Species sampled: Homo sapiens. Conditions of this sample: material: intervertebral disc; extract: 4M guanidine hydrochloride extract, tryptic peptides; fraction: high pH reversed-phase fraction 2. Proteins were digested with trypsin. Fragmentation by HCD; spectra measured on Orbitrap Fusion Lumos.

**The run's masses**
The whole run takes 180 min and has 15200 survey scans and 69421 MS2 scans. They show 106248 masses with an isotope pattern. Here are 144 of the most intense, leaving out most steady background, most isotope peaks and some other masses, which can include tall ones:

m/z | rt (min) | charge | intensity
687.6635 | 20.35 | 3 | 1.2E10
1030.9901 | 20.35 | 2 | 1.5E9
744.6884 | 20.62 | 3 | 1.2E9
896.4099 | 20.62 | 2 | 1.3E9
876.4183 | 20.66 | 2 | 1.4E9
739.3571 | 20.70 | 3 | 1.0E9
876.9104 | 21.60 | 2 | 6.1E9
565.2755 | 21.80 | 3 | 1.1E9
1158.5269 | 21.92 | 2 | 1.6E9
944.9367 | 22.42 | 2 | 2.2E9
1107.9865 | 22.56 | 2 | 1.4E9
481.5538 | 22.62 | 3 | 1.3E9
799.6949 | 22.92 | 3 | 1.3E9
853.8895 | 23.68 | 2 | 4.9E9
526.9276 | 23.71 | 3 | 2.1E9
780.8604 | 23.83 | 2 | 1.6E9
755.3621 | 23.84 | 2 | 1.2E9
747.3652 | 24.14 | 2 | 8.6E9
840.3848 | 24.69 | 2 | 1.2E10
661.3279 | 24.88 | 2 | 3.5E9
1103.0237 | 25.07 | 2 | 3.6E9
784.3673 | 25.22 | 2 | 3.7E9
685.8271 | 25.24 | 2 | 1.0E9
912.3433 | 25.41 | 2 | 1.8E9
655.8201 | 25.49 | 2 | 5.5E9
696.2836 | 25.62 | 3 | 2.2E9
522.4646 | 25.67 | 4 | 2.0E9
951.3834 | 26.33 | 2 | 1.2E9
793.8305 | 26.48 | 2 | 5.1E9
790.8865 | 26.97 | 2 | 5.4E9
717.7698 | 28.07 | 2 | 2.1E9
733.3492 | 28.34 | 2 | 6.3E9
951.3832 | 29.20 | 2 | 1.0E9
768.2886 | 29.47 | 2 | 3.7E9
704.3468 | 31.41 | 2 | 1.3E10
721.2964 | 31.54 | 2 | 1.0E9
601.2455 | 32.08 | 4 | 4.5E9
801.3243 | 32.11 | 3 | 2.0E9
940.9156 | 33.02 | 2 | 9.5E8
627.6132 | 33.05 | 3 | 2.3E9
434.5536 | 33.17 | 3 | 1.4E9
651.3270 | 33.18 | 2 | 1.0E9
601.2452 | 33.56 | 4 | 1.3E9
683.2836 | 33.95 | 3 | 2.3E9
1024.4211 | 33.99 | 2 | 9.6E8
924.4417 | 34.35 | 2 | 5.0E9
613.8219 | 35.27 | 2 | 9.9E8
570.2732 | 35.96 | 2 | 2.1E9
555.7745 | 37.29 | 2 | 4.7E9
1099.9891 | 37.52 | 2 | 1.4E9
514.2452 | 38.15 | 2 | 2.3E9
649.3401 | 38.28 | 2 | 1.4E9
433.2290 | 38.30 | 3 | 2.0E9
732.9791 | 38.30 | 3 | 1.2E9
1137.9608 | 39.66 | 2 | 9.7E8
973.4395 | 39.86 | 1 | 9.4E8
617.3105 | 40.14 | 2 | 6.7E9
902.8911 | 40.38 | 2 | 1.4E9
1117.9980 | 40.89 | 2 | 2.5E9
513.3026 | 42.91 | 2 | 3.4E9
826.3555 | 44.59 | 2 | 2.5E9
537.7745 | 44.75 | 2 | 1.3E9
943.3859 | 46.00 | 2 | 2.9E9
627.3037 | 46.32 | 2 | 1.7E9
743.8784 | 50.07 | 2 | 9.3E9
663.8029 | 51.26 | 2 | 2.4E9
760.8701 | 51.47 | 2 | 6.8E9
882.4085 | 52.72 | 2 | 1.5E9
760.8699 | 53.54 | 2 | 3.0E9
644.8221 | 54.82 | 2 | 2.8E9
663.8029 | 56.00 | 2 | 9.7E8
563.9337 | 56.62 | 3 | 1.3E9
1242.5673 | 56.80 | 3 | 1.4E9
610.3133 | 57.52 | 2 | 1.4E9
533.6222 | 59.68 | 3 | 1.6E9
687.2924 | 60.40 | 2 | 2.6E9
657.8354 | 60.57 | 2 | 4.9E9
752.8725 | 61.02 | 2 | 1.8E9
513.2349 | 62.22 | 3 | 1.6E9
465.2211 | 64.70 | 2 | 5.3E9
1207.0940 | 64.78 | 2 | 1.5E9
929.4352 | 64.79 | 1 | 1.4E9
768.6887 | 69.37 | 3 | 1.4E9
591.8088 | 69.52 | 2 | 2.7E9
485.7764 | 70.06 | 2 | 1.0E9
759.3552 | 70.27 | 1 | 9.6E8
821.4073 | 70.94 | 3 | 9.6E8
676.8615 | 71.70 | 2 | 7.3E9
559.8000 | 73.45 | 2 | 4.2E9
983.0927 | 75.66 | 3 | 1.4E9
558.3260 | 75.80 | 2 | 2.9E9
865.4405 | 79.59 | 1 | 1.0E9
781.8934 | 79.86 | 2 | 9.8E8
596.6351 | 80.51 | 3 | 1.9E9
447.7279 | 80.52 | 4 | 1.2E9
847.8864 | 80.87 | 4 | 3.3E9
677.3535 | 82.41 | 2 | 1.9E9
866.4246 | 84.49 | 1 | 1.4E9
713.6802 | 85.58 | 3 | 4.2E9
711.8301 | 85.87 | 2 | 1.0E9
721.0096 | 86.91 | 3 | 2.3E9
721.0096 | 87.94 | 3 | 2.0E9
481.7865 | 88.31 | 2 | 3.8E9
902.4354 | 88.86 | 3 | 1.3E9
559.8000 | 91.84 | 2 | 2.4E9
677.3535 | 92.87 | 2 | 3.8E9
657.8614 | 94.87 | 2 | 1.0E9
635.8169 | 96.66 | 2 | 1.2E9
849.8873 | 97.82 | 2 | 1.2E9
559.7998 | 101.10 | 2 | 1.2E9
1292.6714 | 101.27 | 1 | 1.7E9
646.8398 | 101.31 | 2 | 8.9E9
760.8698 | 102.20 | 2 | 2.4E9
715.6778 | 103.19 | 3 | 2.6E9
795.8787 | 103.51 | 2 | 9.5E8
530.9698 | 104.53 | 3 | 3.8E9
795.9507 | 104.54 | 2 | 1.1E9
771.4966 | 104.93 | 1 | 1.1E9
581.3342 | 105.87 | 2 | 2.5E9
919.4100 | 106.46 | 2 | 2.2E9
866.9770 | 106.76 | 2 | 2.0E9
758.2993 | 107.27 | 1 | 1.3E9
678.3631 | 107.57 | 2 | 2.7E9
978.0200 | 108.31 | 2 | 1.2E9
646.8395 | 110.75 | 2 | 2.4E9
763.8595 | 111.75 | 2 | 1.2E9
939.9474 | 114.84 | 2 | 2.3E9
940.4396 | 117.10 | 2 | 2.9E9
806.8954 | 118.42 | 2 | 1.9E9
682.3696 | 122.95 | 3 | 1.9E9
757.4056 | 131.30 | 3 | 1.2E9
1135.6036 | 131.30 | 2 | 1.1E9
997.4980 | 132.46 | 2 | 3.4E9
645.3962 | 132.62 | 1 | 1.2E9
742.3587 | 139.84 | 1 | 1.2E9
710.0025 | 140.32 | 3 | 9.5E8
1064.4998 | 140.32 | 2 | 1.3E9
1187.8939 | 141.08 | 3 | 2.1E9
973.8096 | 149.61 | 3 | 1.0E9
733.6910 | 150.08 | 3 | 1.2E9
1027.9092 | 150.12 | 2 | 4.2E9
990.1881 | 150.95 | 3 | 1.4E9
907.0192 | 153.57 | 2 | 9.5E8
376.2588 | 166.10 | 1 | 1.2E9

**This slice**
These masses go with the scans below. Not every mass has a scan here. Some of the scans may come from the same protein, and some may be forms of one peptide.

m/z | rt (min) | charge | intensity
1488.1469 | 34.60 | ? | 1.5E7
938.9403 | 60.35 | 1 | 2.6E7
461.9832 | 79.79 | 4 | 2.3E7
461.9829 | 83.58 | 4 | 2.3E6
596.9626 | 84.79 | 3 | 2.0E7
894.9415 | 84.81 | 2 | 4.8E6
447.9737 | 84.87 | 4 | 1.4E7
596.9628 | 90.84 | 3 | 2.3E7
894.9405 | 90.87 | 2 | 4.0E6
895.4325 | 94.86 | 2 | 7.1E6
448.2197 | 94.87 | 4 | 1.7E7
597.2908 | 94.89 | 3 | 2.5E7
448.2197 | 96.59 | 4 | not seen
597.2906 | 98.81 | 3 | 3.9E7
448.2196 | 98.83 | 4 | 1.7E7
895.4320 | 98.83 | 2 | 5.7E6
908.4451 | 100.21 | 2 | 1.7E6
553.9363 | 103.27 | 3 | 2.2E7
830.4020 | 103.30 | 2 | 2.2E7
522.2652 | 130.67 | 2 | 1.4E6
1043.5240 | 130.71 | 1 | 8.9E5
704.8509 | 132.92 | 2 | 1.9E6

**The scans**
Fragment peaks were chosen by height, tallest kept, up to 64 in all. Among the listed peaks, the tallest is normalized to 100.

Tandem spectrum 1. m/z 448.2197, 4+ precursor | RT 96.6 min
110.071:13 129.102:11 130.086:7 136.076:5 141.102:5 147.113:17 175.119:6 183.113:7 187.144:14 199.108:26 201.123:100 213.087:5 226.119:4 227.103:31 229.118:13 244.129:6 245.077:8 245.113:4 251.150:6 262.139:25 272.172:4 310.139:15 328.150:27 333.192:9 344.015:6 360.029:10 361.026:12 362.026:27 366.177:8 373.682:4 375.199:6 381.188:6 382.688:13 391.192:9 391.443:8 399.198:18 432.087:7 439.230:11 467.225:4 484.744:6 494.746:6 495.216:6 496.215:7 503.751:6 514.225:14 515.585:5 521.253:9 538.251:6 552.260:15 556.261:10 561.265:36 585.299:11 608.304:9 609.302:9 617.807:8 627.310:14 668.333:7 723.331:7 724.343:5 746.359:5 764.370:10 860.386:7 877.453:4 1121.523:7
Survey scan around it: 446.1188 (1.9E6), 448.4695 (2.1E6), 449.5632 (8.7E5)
Peak labels: 147.113 y1 +K; 262.139 y2 +N[+0.9840]; 399.198 y3 +H; 514.225 y4 +D; 627.310 y5 +L; 764.370 y6 +H; 382.688 y6^2+; 877.453 y7 +L; 439.230 y7^2+; 503.751 y8^2+ +E; 1121.523 y9 +N[+0.9840]; 561.265 y9^2+; 617.807 y10^2+ +L; 668.333 y11^2+ +T; 521.253 y13^3+ +PE; 391.192 y13^4+; 229.118 b2 +DL; 556.261 b5 +PET; 129.102 y1-18; 130.086 y1-17; 244.129 y2-18; 245.113 y2-17; 381.188 y3-18; 496.215 y4-18; 609.302 y5-18; 746.359 y6-18; 373.682 y6-18^2+; 494.746 y8-18^2+; 552.260 y9-18^2+; 724.343 y12-17^2+; 538.251 b5-18; 201.123 a2; 199.108 internal PE-28; 227.103 internal PE; 245.077 internal N[+0.9840]E; 251.150 internal LH; 310.139 internal PET-18; 328.150 internal PET; 366.177 internal HLD; 495.216 internal N[+0.9840]ELH; 110.071 Imm-H; 391.443 y13^4+ 13C
First choice: DLPETLN[+0.9840]ELHLDHN[+0.9840]K [near certain]
From: Biglycan (BGN, P21810)

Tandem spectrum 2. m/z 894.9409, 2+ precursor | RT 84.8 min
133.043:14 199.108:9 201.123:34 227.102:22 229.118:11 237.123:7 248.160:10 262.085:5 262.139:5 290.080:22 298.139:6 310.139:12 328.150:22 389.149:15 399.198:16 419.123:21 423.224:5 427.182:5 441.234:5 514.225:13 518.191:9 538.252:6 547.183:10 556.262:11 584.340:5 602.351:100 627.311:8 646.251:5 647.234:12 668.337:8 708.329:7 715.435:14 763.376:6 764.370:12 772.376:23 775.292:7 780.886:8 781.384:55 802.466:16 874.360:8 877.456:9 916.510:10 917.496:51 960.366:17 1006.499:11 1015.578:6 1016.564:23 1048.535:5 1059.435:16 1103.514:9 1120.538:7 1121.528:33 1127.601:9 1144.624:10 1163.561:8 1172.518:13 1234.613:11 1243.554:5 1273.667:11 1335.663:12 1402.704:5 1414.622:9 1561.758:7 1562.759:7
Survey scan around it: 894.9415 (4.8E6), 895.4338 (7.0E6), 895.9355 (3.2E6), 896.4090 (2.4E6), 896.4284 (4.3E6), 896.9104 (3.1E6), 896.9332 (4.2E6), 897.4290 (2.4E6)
Compared with scan 1, this peptide measures about 0.98 Da lighter. Recurring here: that scan's b2, b5, y2, y3, y4, y5, y6 and y7. Moved by the same mass: scan 1's y9 to 1120.538.
Peak labels: 262.139 y2 +N[+0.9840]K; 399.198 y3 +H; 514.225 y4 +D; 627.311 y5 +L; 764.370 y6 +H; 877.456 y7 +L; 1006.499 y8 +E; 1120.538 y9 +N; 780.886 y13^2+; 229.118 b2 +DL; 556.262 b5 +PET; 1103.514 y9-17; 772.376 y13-17^2+; 538.252 b5-18; 201.123 a2; 310.139 internal PET-18; 328.150 internal PET; 441.234 internal LPET
First choice: DLPETLNELHLDHN[+0.9840]K [near certain]
From: Biglycan (BGN, P21810)

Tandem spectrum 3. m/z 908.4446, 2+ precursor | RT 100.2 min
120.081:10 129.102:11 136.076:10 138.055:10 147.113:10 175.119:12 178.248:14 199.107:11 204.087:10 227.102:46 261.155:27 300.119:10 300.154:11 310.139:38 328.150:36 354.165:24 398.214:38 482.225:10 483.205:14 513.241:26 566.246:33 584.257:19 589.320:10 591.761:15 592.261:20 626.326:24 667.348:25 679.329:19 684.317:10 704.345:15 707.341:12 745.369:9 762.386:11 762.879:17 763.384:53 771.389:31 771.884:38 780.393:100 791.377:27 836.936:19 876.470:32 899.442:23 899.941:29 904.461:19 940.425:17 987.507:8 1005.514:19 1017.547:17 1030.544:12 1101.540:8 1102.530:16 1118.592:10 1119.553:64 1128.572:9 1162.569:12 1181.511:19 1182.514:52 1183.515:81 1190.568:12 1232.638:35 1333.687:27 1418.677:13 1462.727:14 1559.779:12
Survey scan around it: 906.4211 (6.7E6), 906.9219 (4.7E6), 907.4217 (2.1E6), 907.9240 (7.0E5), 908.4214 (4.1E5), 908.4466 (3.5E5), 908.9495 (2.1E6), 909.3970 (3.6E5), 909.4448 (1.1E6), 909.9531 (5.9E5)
Peak labels: 147.113 y1 +K; 261.155 y2 +N; 398.214 y3 +H; 513.241 y4 +D; 626.326 y5 +L; 763.384 y6 +H; 876.470 y7 +L; 1005.514 y8 +E; 1119.553 y9 +N; 1232.638 y10 +L; 1333.687 y11 +T; 667.348 y11^2+; 1462.727 y12 +E; 1559.779 y13 +P; 780.393 y13^2+; 836.936 y14^2+ +L; 354.165 b3 +[+27.9949]-DLP; 483.205 b4 +E; 584.257 b5 +T; 940.425 b8 +LNE; 1190.568 b10 +LH; 1418.677 b12 +LD; 129.102 y1-18; 745.369 y6-18; 987.507 y8-18; 1101.540 y9-18; 1102.530 y9-17; 771.389 y13-18^2+; 771.884 y13-17^2+; 566.246 b5-18; 679.329 b6-18; 1162.569 a10; 899.442 prec-18^2+; 899.941 prec-17^2+; 199.107 internal PE-28; 227.102 internal PE; 310.139 internal PET-18; 328.150 internal PET; 684.317 internal PETLNE
First choice: [+27.9949]-DLPETLNELHLDHNK [very likely]
From: Biglycan (BGN, P21810)

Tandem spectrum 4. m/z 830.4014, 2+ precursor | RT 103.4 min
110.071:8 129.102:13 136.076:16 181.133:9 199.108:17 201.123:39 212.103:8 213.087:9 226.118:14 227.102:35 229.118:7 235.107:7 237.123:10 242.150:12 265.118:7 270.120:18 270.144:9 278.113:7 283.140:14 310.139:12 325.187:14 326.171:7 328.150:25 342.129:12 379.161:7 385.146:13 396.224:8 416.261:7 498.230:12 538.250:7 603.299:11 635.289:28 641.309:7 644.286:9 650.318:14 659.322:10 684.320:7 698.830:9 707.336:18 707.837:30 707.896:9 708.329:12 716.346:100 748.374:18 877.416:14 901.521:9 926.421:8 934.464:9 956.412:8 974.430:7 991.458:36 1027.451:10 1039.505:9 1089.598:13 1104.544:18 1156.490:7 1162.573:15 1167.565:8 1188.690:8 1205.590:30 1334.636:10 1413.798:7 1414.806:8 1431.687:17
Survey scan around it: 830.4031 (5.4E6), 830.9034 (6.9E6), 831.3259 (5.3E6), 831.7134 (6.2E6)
Compared with scan 2, the neutral mass is about 129.08 Da lighter. The peaks in common include scan 2's b2. Moved by the same mass: scan 2's y3 to 270.120 (y2 here), y4 to 385.146 (y3 here), y5 to 498.230 (y4 here), y6 to 635.289 (y5 here), y7 to 748.374 (y6 here).
Peak labels: 270.120 y2 +HN; 385.146 y3 +D; 498.230 y4 +L; 635.289 y5 +H; 748.374 y6 +L; 877.416 y7 +E; 991.458 y8 +N; 1104.544 y9 +L; 1205.590 y10 +T; 603.299 y10^2+; 1334.636 y11 +E; 1431.687 y12 +P; 716.346 y12^2+; 229.118 b2 +DL; 326.171 b3 +P; 1162.573 b10; 974.430 y8-17; 707.336 y12-18^2+; 707.837 y12-17^2+; 538.250 b5-18; 201.123 a2; 199.108 internal PE-28; 227.102 internal PE; 310.139 internal PET-18; 328.150 internal PET; 684.320 internal PETLNE; 110.071 Imm-H
First choice: DLPETLNELHLDHN [near certain]
From: Biglycan (BGN, P21810)

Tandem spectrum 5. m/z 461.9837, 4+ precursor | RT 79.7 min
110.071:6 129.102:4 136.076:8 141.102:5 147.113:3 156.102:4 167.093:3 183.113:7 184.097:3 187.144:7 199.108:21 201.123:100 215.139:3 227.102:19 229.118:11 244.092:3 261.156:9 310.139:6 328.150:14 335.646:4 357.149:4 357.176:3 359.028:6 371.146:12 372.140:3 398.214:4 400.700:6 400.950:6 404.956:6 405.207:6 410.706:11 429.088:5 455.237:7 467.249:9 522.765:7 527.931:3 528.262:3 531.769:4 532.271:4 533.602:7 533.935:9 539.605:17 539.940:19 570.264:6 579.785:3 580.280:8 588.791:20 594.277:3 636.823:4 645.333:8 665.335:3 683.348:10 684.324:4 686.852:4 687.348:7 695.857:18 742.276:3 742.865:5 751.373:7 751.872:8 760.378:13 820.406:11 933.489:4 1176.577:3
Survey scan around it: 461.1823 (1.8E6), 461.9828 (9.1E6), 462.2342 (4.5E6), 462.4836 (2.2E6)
Compared with scan 1, this peptide measures about 55.06 Da heavier. The peaks in common include that scan's b2 and y1. Moved by the same mass, divided by the ion's charge: that scan's y9 to 1176.577, y9^2+ to 588.791, y10^2+ to 645.333, y13^3+ to 539.605, y13^4+ to 404.956.
Peak labels: 147.113 y1 +K; 261.156 y2 +N; 455.237 y3 +H[+57.0215]; 570.264 y4 +D; 683.348 y5 +L; 820.406 y6 +H; 410.706 y6^2+; 933.489 y7 +L; 467.249 y7^2+; 531.769 y8^2+ +E; 1176.577 y9 +N; 588.791 y9^2+; 645.333 y10^2+ +L; 760.378 y12^2+ +ET; 539.605 y13^3+ +P; 404.956 y13^4+; 229.118 b2 +DL; 129.102 y1-18; 665.335 y5-18; 522.765 y8-18^2+; 579.785 y9-18^2+; 580.280 y9-17^2+; 636.823 y10-17^2+; 687.348 y11-17^2+; 751.373 y12-18^2+; 751.872 y12-17^2+; 201.123 a2; 187.144 internal TL-28; 199.108 internal PE-28; 215.139 internal TL; 227.102 internal PE; 244.092 internal NE; 310.139 internal PET-18; 328.150 internal PET; 357.176 internal LNE; 684.324 internal PETLNE; 110.071 Imm-H; 405.207 y13^4+ 13C; 532.271 y8^2+ 13C; 539.940 y13^3+ 13C
First choice: DLPETLNELHLDH[+57.0215]NK [likely] / DLPETLNELHLD[+57.0215]HNK [long shot]
The doubt is over which residue is modified.
From: Biglycan (BGN, P21810), if the peptide is right

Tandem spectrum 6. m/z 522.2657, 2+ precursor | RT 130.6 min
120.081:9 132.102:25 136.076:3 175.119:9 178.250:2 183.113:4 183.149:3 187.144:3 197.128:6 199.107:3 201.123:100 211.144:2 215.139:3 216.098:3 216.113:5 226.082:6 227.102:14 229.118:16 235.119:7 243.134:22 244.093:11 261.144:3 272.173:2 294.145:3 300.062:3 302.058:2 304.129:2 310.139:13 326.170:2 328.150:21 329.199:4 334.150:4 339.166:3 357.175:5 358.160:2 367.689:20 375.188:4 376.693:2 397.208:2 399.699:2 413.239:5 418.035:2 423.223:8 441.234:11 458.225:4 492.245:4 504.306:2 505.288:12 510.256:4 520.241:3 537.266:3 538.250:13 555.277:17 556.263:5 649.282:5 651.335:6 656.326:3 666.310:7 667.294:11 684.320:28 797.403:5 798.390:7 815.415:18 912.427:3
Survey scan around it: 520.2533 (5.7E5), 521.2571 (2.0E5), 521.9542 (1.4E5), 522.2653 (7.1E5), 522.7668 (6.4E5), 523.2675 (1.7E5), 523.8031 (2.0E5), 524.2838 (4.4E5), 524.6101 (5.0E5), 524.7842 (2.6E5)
Compared with scan 4, this peptide measures about 616.27 Da lighter. Recurring here: that scan's b2 and b3. Shifted by that mass: that scan's y6 to 132.102 (y1 here), y7 to 261.144 (y2 here), y8 to 375.188 (y3 here), y12 to 815.415 (y7 here).
Peak labels: 132.102 y1 +L; 261.144 y2 +E; 375.188 y3 +N; 815.415 y7; 229.118 b2 +DL; 326.170 b3 +P; 556.263 b5 +ET; 912.427 b8 +LNE; 243.134 y2-18; 357.175 y3-18; 358.160 y3-17; 797.403 y7-18; 798.390 y7-17; 538.250 b5-18; 651.335 b6-18; 201.123 a2; 183.149 internal LP-28; 187.144 internal TL-28; 197.128 internal TL-18; 199.107 internal PE-28; 211.144 internal LP; 215.139 internal TL; 216.098 internal NE-28; 226.082 internal NE-18; 227.102 internal PE; 244.093 internal NE; 310.139 internal PET-18; 328.150 internal PET; 441.234 internal LPET; 458.225 internal ETLN; 555.277 internal PETLN; 684.320 internal PETLNE
First choice: DLPETLNEL [near certain]
From: Biglycan (BGN, P21810)

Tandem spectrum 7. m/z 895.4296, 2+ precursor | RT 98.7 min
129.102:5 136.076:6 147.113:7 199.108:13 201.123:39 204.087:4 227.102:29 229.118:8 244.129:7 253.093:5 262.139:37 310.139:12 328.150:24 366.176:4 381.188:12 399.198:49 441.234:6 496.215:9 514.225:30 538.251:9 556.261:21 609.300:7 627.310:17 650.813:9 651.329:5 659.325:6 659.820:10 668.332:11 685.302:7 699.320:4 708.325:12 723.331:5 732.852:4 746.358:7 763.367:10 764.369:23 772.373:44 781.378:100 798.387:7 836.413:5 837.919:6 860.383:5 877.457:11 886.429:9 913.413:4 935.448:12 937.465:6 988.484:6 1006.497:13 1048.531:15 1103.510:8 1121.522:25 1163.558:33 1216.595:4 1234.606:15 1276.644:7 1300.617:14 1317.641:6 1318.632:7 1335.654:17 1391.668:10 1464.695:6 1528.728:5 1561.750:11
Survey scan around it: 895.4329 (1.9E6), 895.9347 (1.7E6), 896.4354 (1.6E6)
Same neutral mass as scan 1, in a different charge state, but 2 min later. Shared peaks include that scan's y2, y3, y4, y5, y6, y7, y9 and y11^2+.
Peak labels: 147.113 y1 +K; 262.139 y2 +N[+0.9840]; 399.198 y3 +H; 514.225 y4 +D; 627.310 y5 +L; 764.369 y6 +H; 877.457 y7 +L; 1006.497 y8 +E; 1121.522 y9 +N[+0.9840]; 1234.606 y10 +L; 1335.654 y11 +T; 668.332 y11^2+; 1464.695 y12 +E; 732.852 y12^2+; 1561.750 y13 +P; 781.378 y13^2+; 837.919 y14^2+ +L; 229.118 b2 +DL; 556.261 b5 +PET; 913.413 b8 +LN[+0.9840]E; 1163.558 b10 +LH; 1276.644 b11 +L; 1391.668 b12 +D; 1528.728 b13 +H; 129.102 y1-18; 244.129 y2-18; 381.188 y3-18; 496.215 y4-18; 609.300 y5-18; 746.358 y6-18; 988.484 y8-18; 1103.510 y9-18; 1216.595 y10-18; 1317.641 y11-18; 1318.632 y11-17; 659.325 y11-18^2+; 659.820 y11-17^2+; 772.373 y13-18^2+; 538.251 b5-18; 651.329 b6-18; 201.123 a2; 886.429 prec-18^2+; 199.108 internal PE-28; 227.102 internal PE; 253.093 internal DH; 310.139 internal PET-18; 328.150 internal PET; 366.176 internal HLD; 441.234 internal LPET; 685.302 internal PETLN[+0.9840]E
First choice: DLPETLN[+0.9840]ELHLDHN[+0.9840]K [near certain]
From: Biglycan (BGN, P21810)

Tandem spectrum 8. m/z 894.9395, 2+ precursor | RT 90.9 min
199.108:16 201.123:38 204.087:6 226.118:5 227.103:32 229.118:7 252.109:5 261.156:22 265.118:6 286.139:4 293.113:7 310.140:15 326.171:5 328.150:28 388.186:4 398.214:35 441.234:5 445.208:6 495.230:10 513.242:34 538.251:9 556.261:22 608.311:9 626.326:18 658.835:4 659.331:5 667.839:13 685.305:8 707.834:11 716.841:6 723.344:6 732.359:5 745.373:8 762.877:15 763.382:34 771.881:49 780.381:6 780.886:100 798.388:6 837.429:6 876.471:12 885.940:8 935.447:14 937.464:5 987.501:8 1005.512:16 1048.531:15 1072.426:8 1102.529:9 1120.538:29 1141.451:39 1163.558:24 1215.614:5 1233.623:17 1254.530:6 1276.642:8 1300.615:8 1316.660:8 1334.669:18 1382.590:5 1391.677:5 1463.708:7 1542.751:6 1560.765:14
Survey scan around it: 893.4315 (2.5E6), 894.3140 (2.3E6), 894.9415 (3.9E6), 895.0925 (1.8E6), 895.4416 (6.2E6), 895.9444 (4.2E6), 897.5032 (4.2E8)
The same precursor as scan 2, but 6 min later. A modification may sit on another residue here, which would move the fragments between the two sites. Shared peaks include that scan's b2, b5, y9 and y13^2+.
Peak labels: 261.156 y2 +NK; 398.214 y3 +H; 513.242 y4 +D; 626.326 y5 +L; 763.382 y6 +H; 876.471 y7 +L; 1005.512 y8 +E; 1120.538 y9 +N[+0.9840]; 1233.623 y10 +L; 1334.669 y11 +T; 667.839 y11^2+; 1463.708 y12 +E; 732.359 y12^2+; 1560.765 y13 +P; 780.886 y13^2+; 837.429 y14^2+ +L; 229.118 b2 +DL; 326.171 b3 +P; 556.261 b5 +ET; 1163.558 b10; 1276.642 b11 +L; 1391.677 b12 +D; 495.230 y4-18; 608.311 y5-18; 745.373 y6-18; 987.501 y8-18; 1102.529 y9-18; 1215.614 y10-18; 1316.660 y11-18; 658.835 y11-18^2+; 659.331 y11-17^2+; 1542.751 y13-18; 771.881 y13-18^2+; 538.251 b5-18; 201.123 a2; 885.940 prec-18^2+; 199.108 internal PE-28; 227.103 internal PE; 252.109 internal HN; 310.140 internal PET-18; 328.150 internal PET; 441.234 internal LPET; 685.305 internal PETLN[+0.9840]E
First choice: DLPETLN[+0.9840]ELHLDHNK [near certain]
From: Biglycan (BGN, P21810)

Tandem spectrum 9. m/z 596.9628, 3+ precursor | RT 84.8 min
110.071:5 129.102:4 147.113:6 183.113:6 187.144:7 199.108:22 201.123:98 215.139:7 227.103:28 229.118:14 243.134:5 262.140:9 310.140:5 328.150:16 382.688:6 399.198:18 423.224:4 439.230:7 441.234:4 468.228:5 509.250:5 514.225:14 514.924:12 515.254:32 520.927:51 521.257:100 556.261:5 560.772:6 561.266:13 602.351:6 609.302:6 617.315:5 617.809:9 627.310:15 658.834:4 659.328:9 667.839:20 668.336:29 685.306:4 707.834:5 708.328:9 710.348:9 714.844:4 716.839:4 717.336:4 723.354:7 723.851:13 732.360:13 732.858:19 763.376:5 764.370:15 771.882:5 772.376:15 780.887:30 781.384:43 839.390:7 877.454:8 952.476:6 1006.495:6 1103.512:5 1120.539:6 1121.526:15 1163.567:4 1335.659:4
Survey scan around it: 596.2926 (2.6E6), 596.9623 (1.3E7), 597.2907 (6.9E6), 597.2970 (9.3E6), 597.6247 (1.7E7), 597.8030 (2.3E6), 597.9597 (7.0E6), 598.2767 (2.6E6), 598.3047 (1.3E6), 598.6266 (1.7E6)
Same neutral mass as scan 2, at another charge and at about the same time. Shared peaks include that scan's y3, y4, y5, y6, y7, y8, y9 and y13^2+.
Peak labels: 147.113 y1 +K; 262.140 y2 +N[+0.9840]; 399.198 y3 +H; 514.225 y4 +D; 627.310 y5 +L; 764.370 y6 +H; 382.688 y6^2+; 877.454 y7 +L; 439.230 y7^2+; 1006.495 y8 +E; 1120.539 y9 +N; 560.772 y9^2+; 617.315 y10^2+ +L; 667.839 y11^2+ +T; 732.360 y12^2+ +E; 780.887 y13^2+ +P; 520.927 y13^3+; 229.118 b2 +DL; 556.261 b5 +PET; 129.102 y1-18; 609.302 y5-18; 1103.512 y9-17; 658.834 y11-18^2+; 659.328 y11-17^2+; 723.354 y12-18^2+; 723.851 y12-17^2+; 771.882 y13-18^2+; 772.376 y13-17^2+; 201.123 a2; 187.144 internal TL-28; 199.108 internal PE-28; 215.139 internal TL; 227.103 internal PE; 243.134 internal EL; 310.140 internal PET-18; 328.150 internal PET; 441.234 internal LPET; 110.071 Imm-H; 668.336 y11^2+ 13C; 732.858 y12^2+ 13C; 781.384 y13^2+ 13C
First choice: DLPETLNELHLDHN[+0.9840]K [near certain]
From: Biglycan (BGN, P21810)

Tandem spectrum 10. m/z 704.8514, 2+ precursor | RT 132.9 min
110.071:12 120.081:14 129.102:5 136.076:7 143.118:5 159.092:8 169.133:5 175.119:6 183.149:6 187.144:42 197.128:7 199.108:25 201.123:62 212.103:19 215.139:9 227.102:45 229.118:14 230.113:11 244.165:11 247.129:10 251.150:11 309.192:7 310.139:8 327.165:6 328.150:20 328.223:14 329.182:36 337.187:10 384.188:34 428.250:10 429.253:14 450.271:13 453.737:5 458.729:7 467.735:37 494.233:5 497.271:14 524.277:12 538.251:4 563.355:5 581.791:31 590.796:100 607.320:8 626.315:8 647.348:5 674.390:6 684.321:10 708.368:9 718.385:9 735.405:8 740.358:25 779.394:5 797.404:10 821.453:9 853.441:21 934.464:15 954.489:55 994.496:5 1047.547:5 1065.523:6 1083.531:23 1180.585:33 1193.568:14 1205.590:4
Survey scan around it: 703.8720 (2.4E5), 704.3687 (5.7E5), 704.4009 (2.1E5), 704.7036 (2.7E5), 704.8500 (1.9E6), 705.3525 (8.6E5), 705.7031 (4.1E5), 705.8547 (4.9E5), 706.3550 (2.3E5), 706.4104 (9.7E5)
Compared with scan 4, the neutral mass is about 251.10 Da lighter. Shared peaks include scan 4's b2. Moved by the same mass: that scan's y4 to 247.129 (y2 here), y5 to 384.188 (y3 here), y6 to 497.271 (y4 here), y7 to 626.315 (y5 here), y8 to 740.358 (y6 here).
Peak labels: 247.129 y2 +LD; 384.188 y3 +H; 497.271 y4 +L; 626.315 y5 +E; 740.358 y6 +N; 853.441 y7 +L; 954.489 y8 +T; 1083.531 y9 +E; 1180.585 y10 +P; 590.796 y10^2+; 229.118 b2 +DL; 581.791 b10^2+; 1065.523 y9-18; 538.251 b5-18; 201.123 a2; 187.144 internal TL-28; 197.128 internal TL-18; 199.108 internal PE-28; 215.139 internal TL; 227.102 internal PE; 251.150 internal LH; 310.139 internal PET-18; 328.150 internal PET; 329.182 internal TLN; 494.233 internal NELH; 684.321 internal PETLNE; 110.071 Imm-H
First choice: DLPETLNELHLD [near certain]
From: Biglycan (BGN, P21810)

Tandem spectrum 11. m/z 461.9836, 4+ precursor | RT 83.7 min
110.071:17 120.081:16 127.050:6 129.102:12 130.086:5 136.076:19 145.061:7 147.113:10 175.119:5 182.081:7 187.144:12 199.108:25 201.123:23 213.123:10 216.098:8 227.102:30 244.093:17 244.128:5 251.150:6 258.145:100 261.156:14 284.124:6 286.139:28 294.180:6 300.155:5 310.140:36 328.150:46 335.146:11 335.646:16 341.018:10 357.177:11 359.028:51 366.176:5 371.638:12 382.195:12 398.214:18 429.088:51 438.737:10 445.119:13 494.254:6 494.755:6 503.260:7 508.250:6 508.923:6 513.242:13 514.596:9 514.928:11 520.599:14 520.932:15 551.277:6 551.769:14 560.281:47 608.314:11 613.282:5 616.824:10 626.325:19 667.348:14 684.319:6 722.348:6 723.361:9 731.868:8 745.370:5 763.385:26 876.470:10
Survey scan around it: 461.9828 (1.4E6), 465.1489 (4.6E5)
Against scan 3, the neutral mass is about 29.03 Da heavier. The peaks in common include that scan's y1, y2, y3, y4, y5, y6, y7 and y11^2+. Shifted by that mass: scan 3's b5 to 613.282.
Peak labels: 147.113 y1 +K; 261.156 y2 +N; 398.214 y3 +H; 513.242 y4 +D; 626.325 y5 +L; 763.385 y6 +H; 382.195 y6^2+; 876.470 y7 +L; 438.737 y7^2+; 503.260 y8^2+ +E; 560.281 y9^2+ +N; 616.824 y10^2+ +L; 667.348 y11^2+ +T; 731.868 y12^2+ +E; 520.599 y13^3+ +P; 286.139 b2 +[+57.0215]-DL; 613.282 b5 +PET; 129.102 y1-18; 130.086 y1-17; 244.128 y2-17; 608.314 y5-18; 745.370 y6-18; 494.254 y8-18^2+; 551.277 y9-18^2+; 551.769 y9-17^2+; 723.361 y12-17^2+; 145.061 a1; 258.145 a2; 199.108 internal PE-28; 216.098 internal NE-28; 227.102 internal PE; 244.093 internal NE; 251.150 internal LH; 310.140 internal PET-18; 328.150 internal PET; 357.177 internal LNE; 366.176 internal HLD; 684.319 internal PETLNE; 110.071 Imm-H; 494.755 y8-18^2+ 13C; 520.932 y13^3+ 13C
First choice: [+57.0215]-DLPETLNELHLDHNK [likely] / D[+57.0215]LPETLNELHLDHNK [long shot]
The doubt is over which residue is modified.
From: Biglycan (BGN, P21810), if the peptide is right

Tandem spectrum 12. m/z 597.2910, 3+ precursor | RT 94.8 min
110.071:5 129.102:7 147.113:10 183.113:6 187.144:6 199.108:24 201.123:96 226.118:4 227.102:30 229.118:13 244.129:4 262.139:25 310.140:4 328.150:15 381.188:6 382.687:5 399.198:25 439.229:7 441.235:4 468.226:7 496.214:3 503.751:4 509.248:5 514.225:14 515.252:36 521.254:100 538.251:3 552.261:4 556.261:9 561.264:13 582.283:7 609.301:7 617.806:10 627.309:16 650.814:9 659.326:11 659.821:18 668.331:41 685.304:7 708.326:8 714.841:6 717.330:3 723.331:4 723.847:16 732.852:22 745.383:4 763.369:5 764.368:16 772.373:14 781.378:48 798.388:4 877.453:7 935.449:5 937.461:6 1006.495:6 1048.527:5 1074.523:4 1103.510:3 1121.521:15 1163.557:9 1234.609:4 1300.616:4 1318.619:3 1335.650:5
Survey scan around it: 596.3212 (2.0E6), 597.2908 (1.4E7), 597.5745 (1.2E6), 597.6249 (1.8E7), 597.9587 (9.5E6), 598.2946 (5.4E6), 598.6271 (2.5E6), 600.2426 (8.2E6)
The same neutral mass as scan 1, at another charge, but 2 min earlier. The peaks in common include scan 1's y7, y7^2+, y8^2+, y9, y9^2+, y10^2+, y11^2+ and y13^3+.
Peak labels: 147.113 y1 +K; 262.139 y2 +N[+0.9840]; 399.198 y3 +H; 514.225 y4 +D; 627.309 y5 +L; 764.368 y6 +H; 382.687 y6^2+; 877.453 y7 +L; 439.229 y7^2+; 1006.495 y8 +E; 503.751 y8^2+; 1121.521 y9 +N[+0.9840]; 561.264 y9^2+; 1234.609 y10 +L; 617.806 y10^2+; 1335.650 y11 +T; 668.331 y11^2+; 732.852 y12^2+ +E; 781.378 y13^2+ +P; 521.254 y13^3+; 229.118 b2 +DL; 556.261 b5 +PET; 1163.557 b10; 582.283 b10^2+; 129.102 y1-18; 244.129 y2-18; 381.188 y3-18; 496.214 y4-18; 609.301 y5-18; 1103.510 y9-18; 552.261 y9-18^2+; 1318.619 y11-17; 659.326 y11-18^2+; 659.821 y11-17^2+; 723.847 y12-18^2+; 772.373 y13-18^2+; 538.251 b5-18; 201.123 a2; 199.108 internal PE-28; 227.102 internal PE; 310.140 internal PET-18; 328.150 internal PET; 441.235 internal LPET; 685.304 internal PETLN[+0.9840]E; 110.071 Imm-H
First choice: DLPETLN[+0.9840]ELHLDHN[+0.9840]K [near certain]
From: Biglycan (BGN, P21810)

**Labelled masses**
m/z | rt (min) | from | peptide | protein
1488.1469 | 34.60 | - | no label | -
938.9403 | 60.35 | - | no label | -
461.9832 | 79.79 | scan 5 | DLPETLNELHLDH[+57.0215]NK (uncertain) | BGN, if the peptide is right
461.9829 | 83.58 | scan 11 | [+57.0215]-DLPETLNELHLDHNK (uncertain) | BGN, if the peptide is right
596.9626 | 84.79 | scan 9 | DLPETLNELHLDHN[+0.9840]K | BGN
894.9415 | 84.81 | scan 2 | DLPETLNELHLDHN[+0.9840]K | BGN
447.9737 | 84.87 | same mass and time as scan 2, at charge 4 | DLPETLNELHLDHN[+0.9840]K | BGN
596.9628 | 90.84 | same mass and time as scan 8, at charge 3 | DLPETLN[+0.9840]ELHLDHNK | BGN
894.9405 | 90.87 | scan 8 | DLPETLN[+0.9840]ELHLDHNK | BGN
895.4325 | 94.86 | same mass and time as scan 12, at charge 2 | DLPETLN[+0.9840]ELHLDHN[+0.9840]K | BGN
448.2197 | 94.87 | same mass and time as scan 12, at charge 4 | DLPETLN[+0.9840]ELHLDHN[+0.9840]K | BGN
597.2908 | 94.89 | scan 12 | DLPETLN[+0.9840]ELHLDHN[+0.9840]K | BGN
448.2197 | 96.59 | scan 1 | DLPETLN[+0.9840]ELHLDHN[+0.9840]K | BGN
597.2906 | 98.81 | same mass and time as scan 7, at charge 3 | DLPETLN[+0.9840]ELHLDHN[+0.9840]K | BGN
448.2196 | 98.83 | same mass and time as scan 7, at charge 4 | DLPETLN[+0.9840]ELHLDHN[+0.9840]K | BGN
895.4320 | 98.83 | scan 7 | DLPETLN[+0.9840]ELHLDHN[+0.9840]K | BGN
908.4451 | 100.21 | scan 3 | [+27.9949]-DLPETLNELHLDHNK | BGN
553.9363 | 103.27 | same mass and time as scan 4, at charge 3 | DLPETLNELHLDHN | BGN
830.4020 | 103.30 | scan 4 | DLPETLNELHLDHN | BGN
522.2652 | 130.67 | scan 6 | DLPETLNEL | BGN
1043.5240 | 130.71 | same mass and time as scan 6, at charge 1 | DLPETLNEL | BGN
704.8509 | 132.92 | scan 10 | DLPETLNELHLD | BGN

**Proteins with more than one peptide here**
- Scans 1, 2, 3, 4, 6, 7, 8, 9, 10 and 12: 4 peptides of Biglycan (BGN, P21810). These scans cover residues 226-240 of its 368 residues. Scans 5 and 11 may belong here too.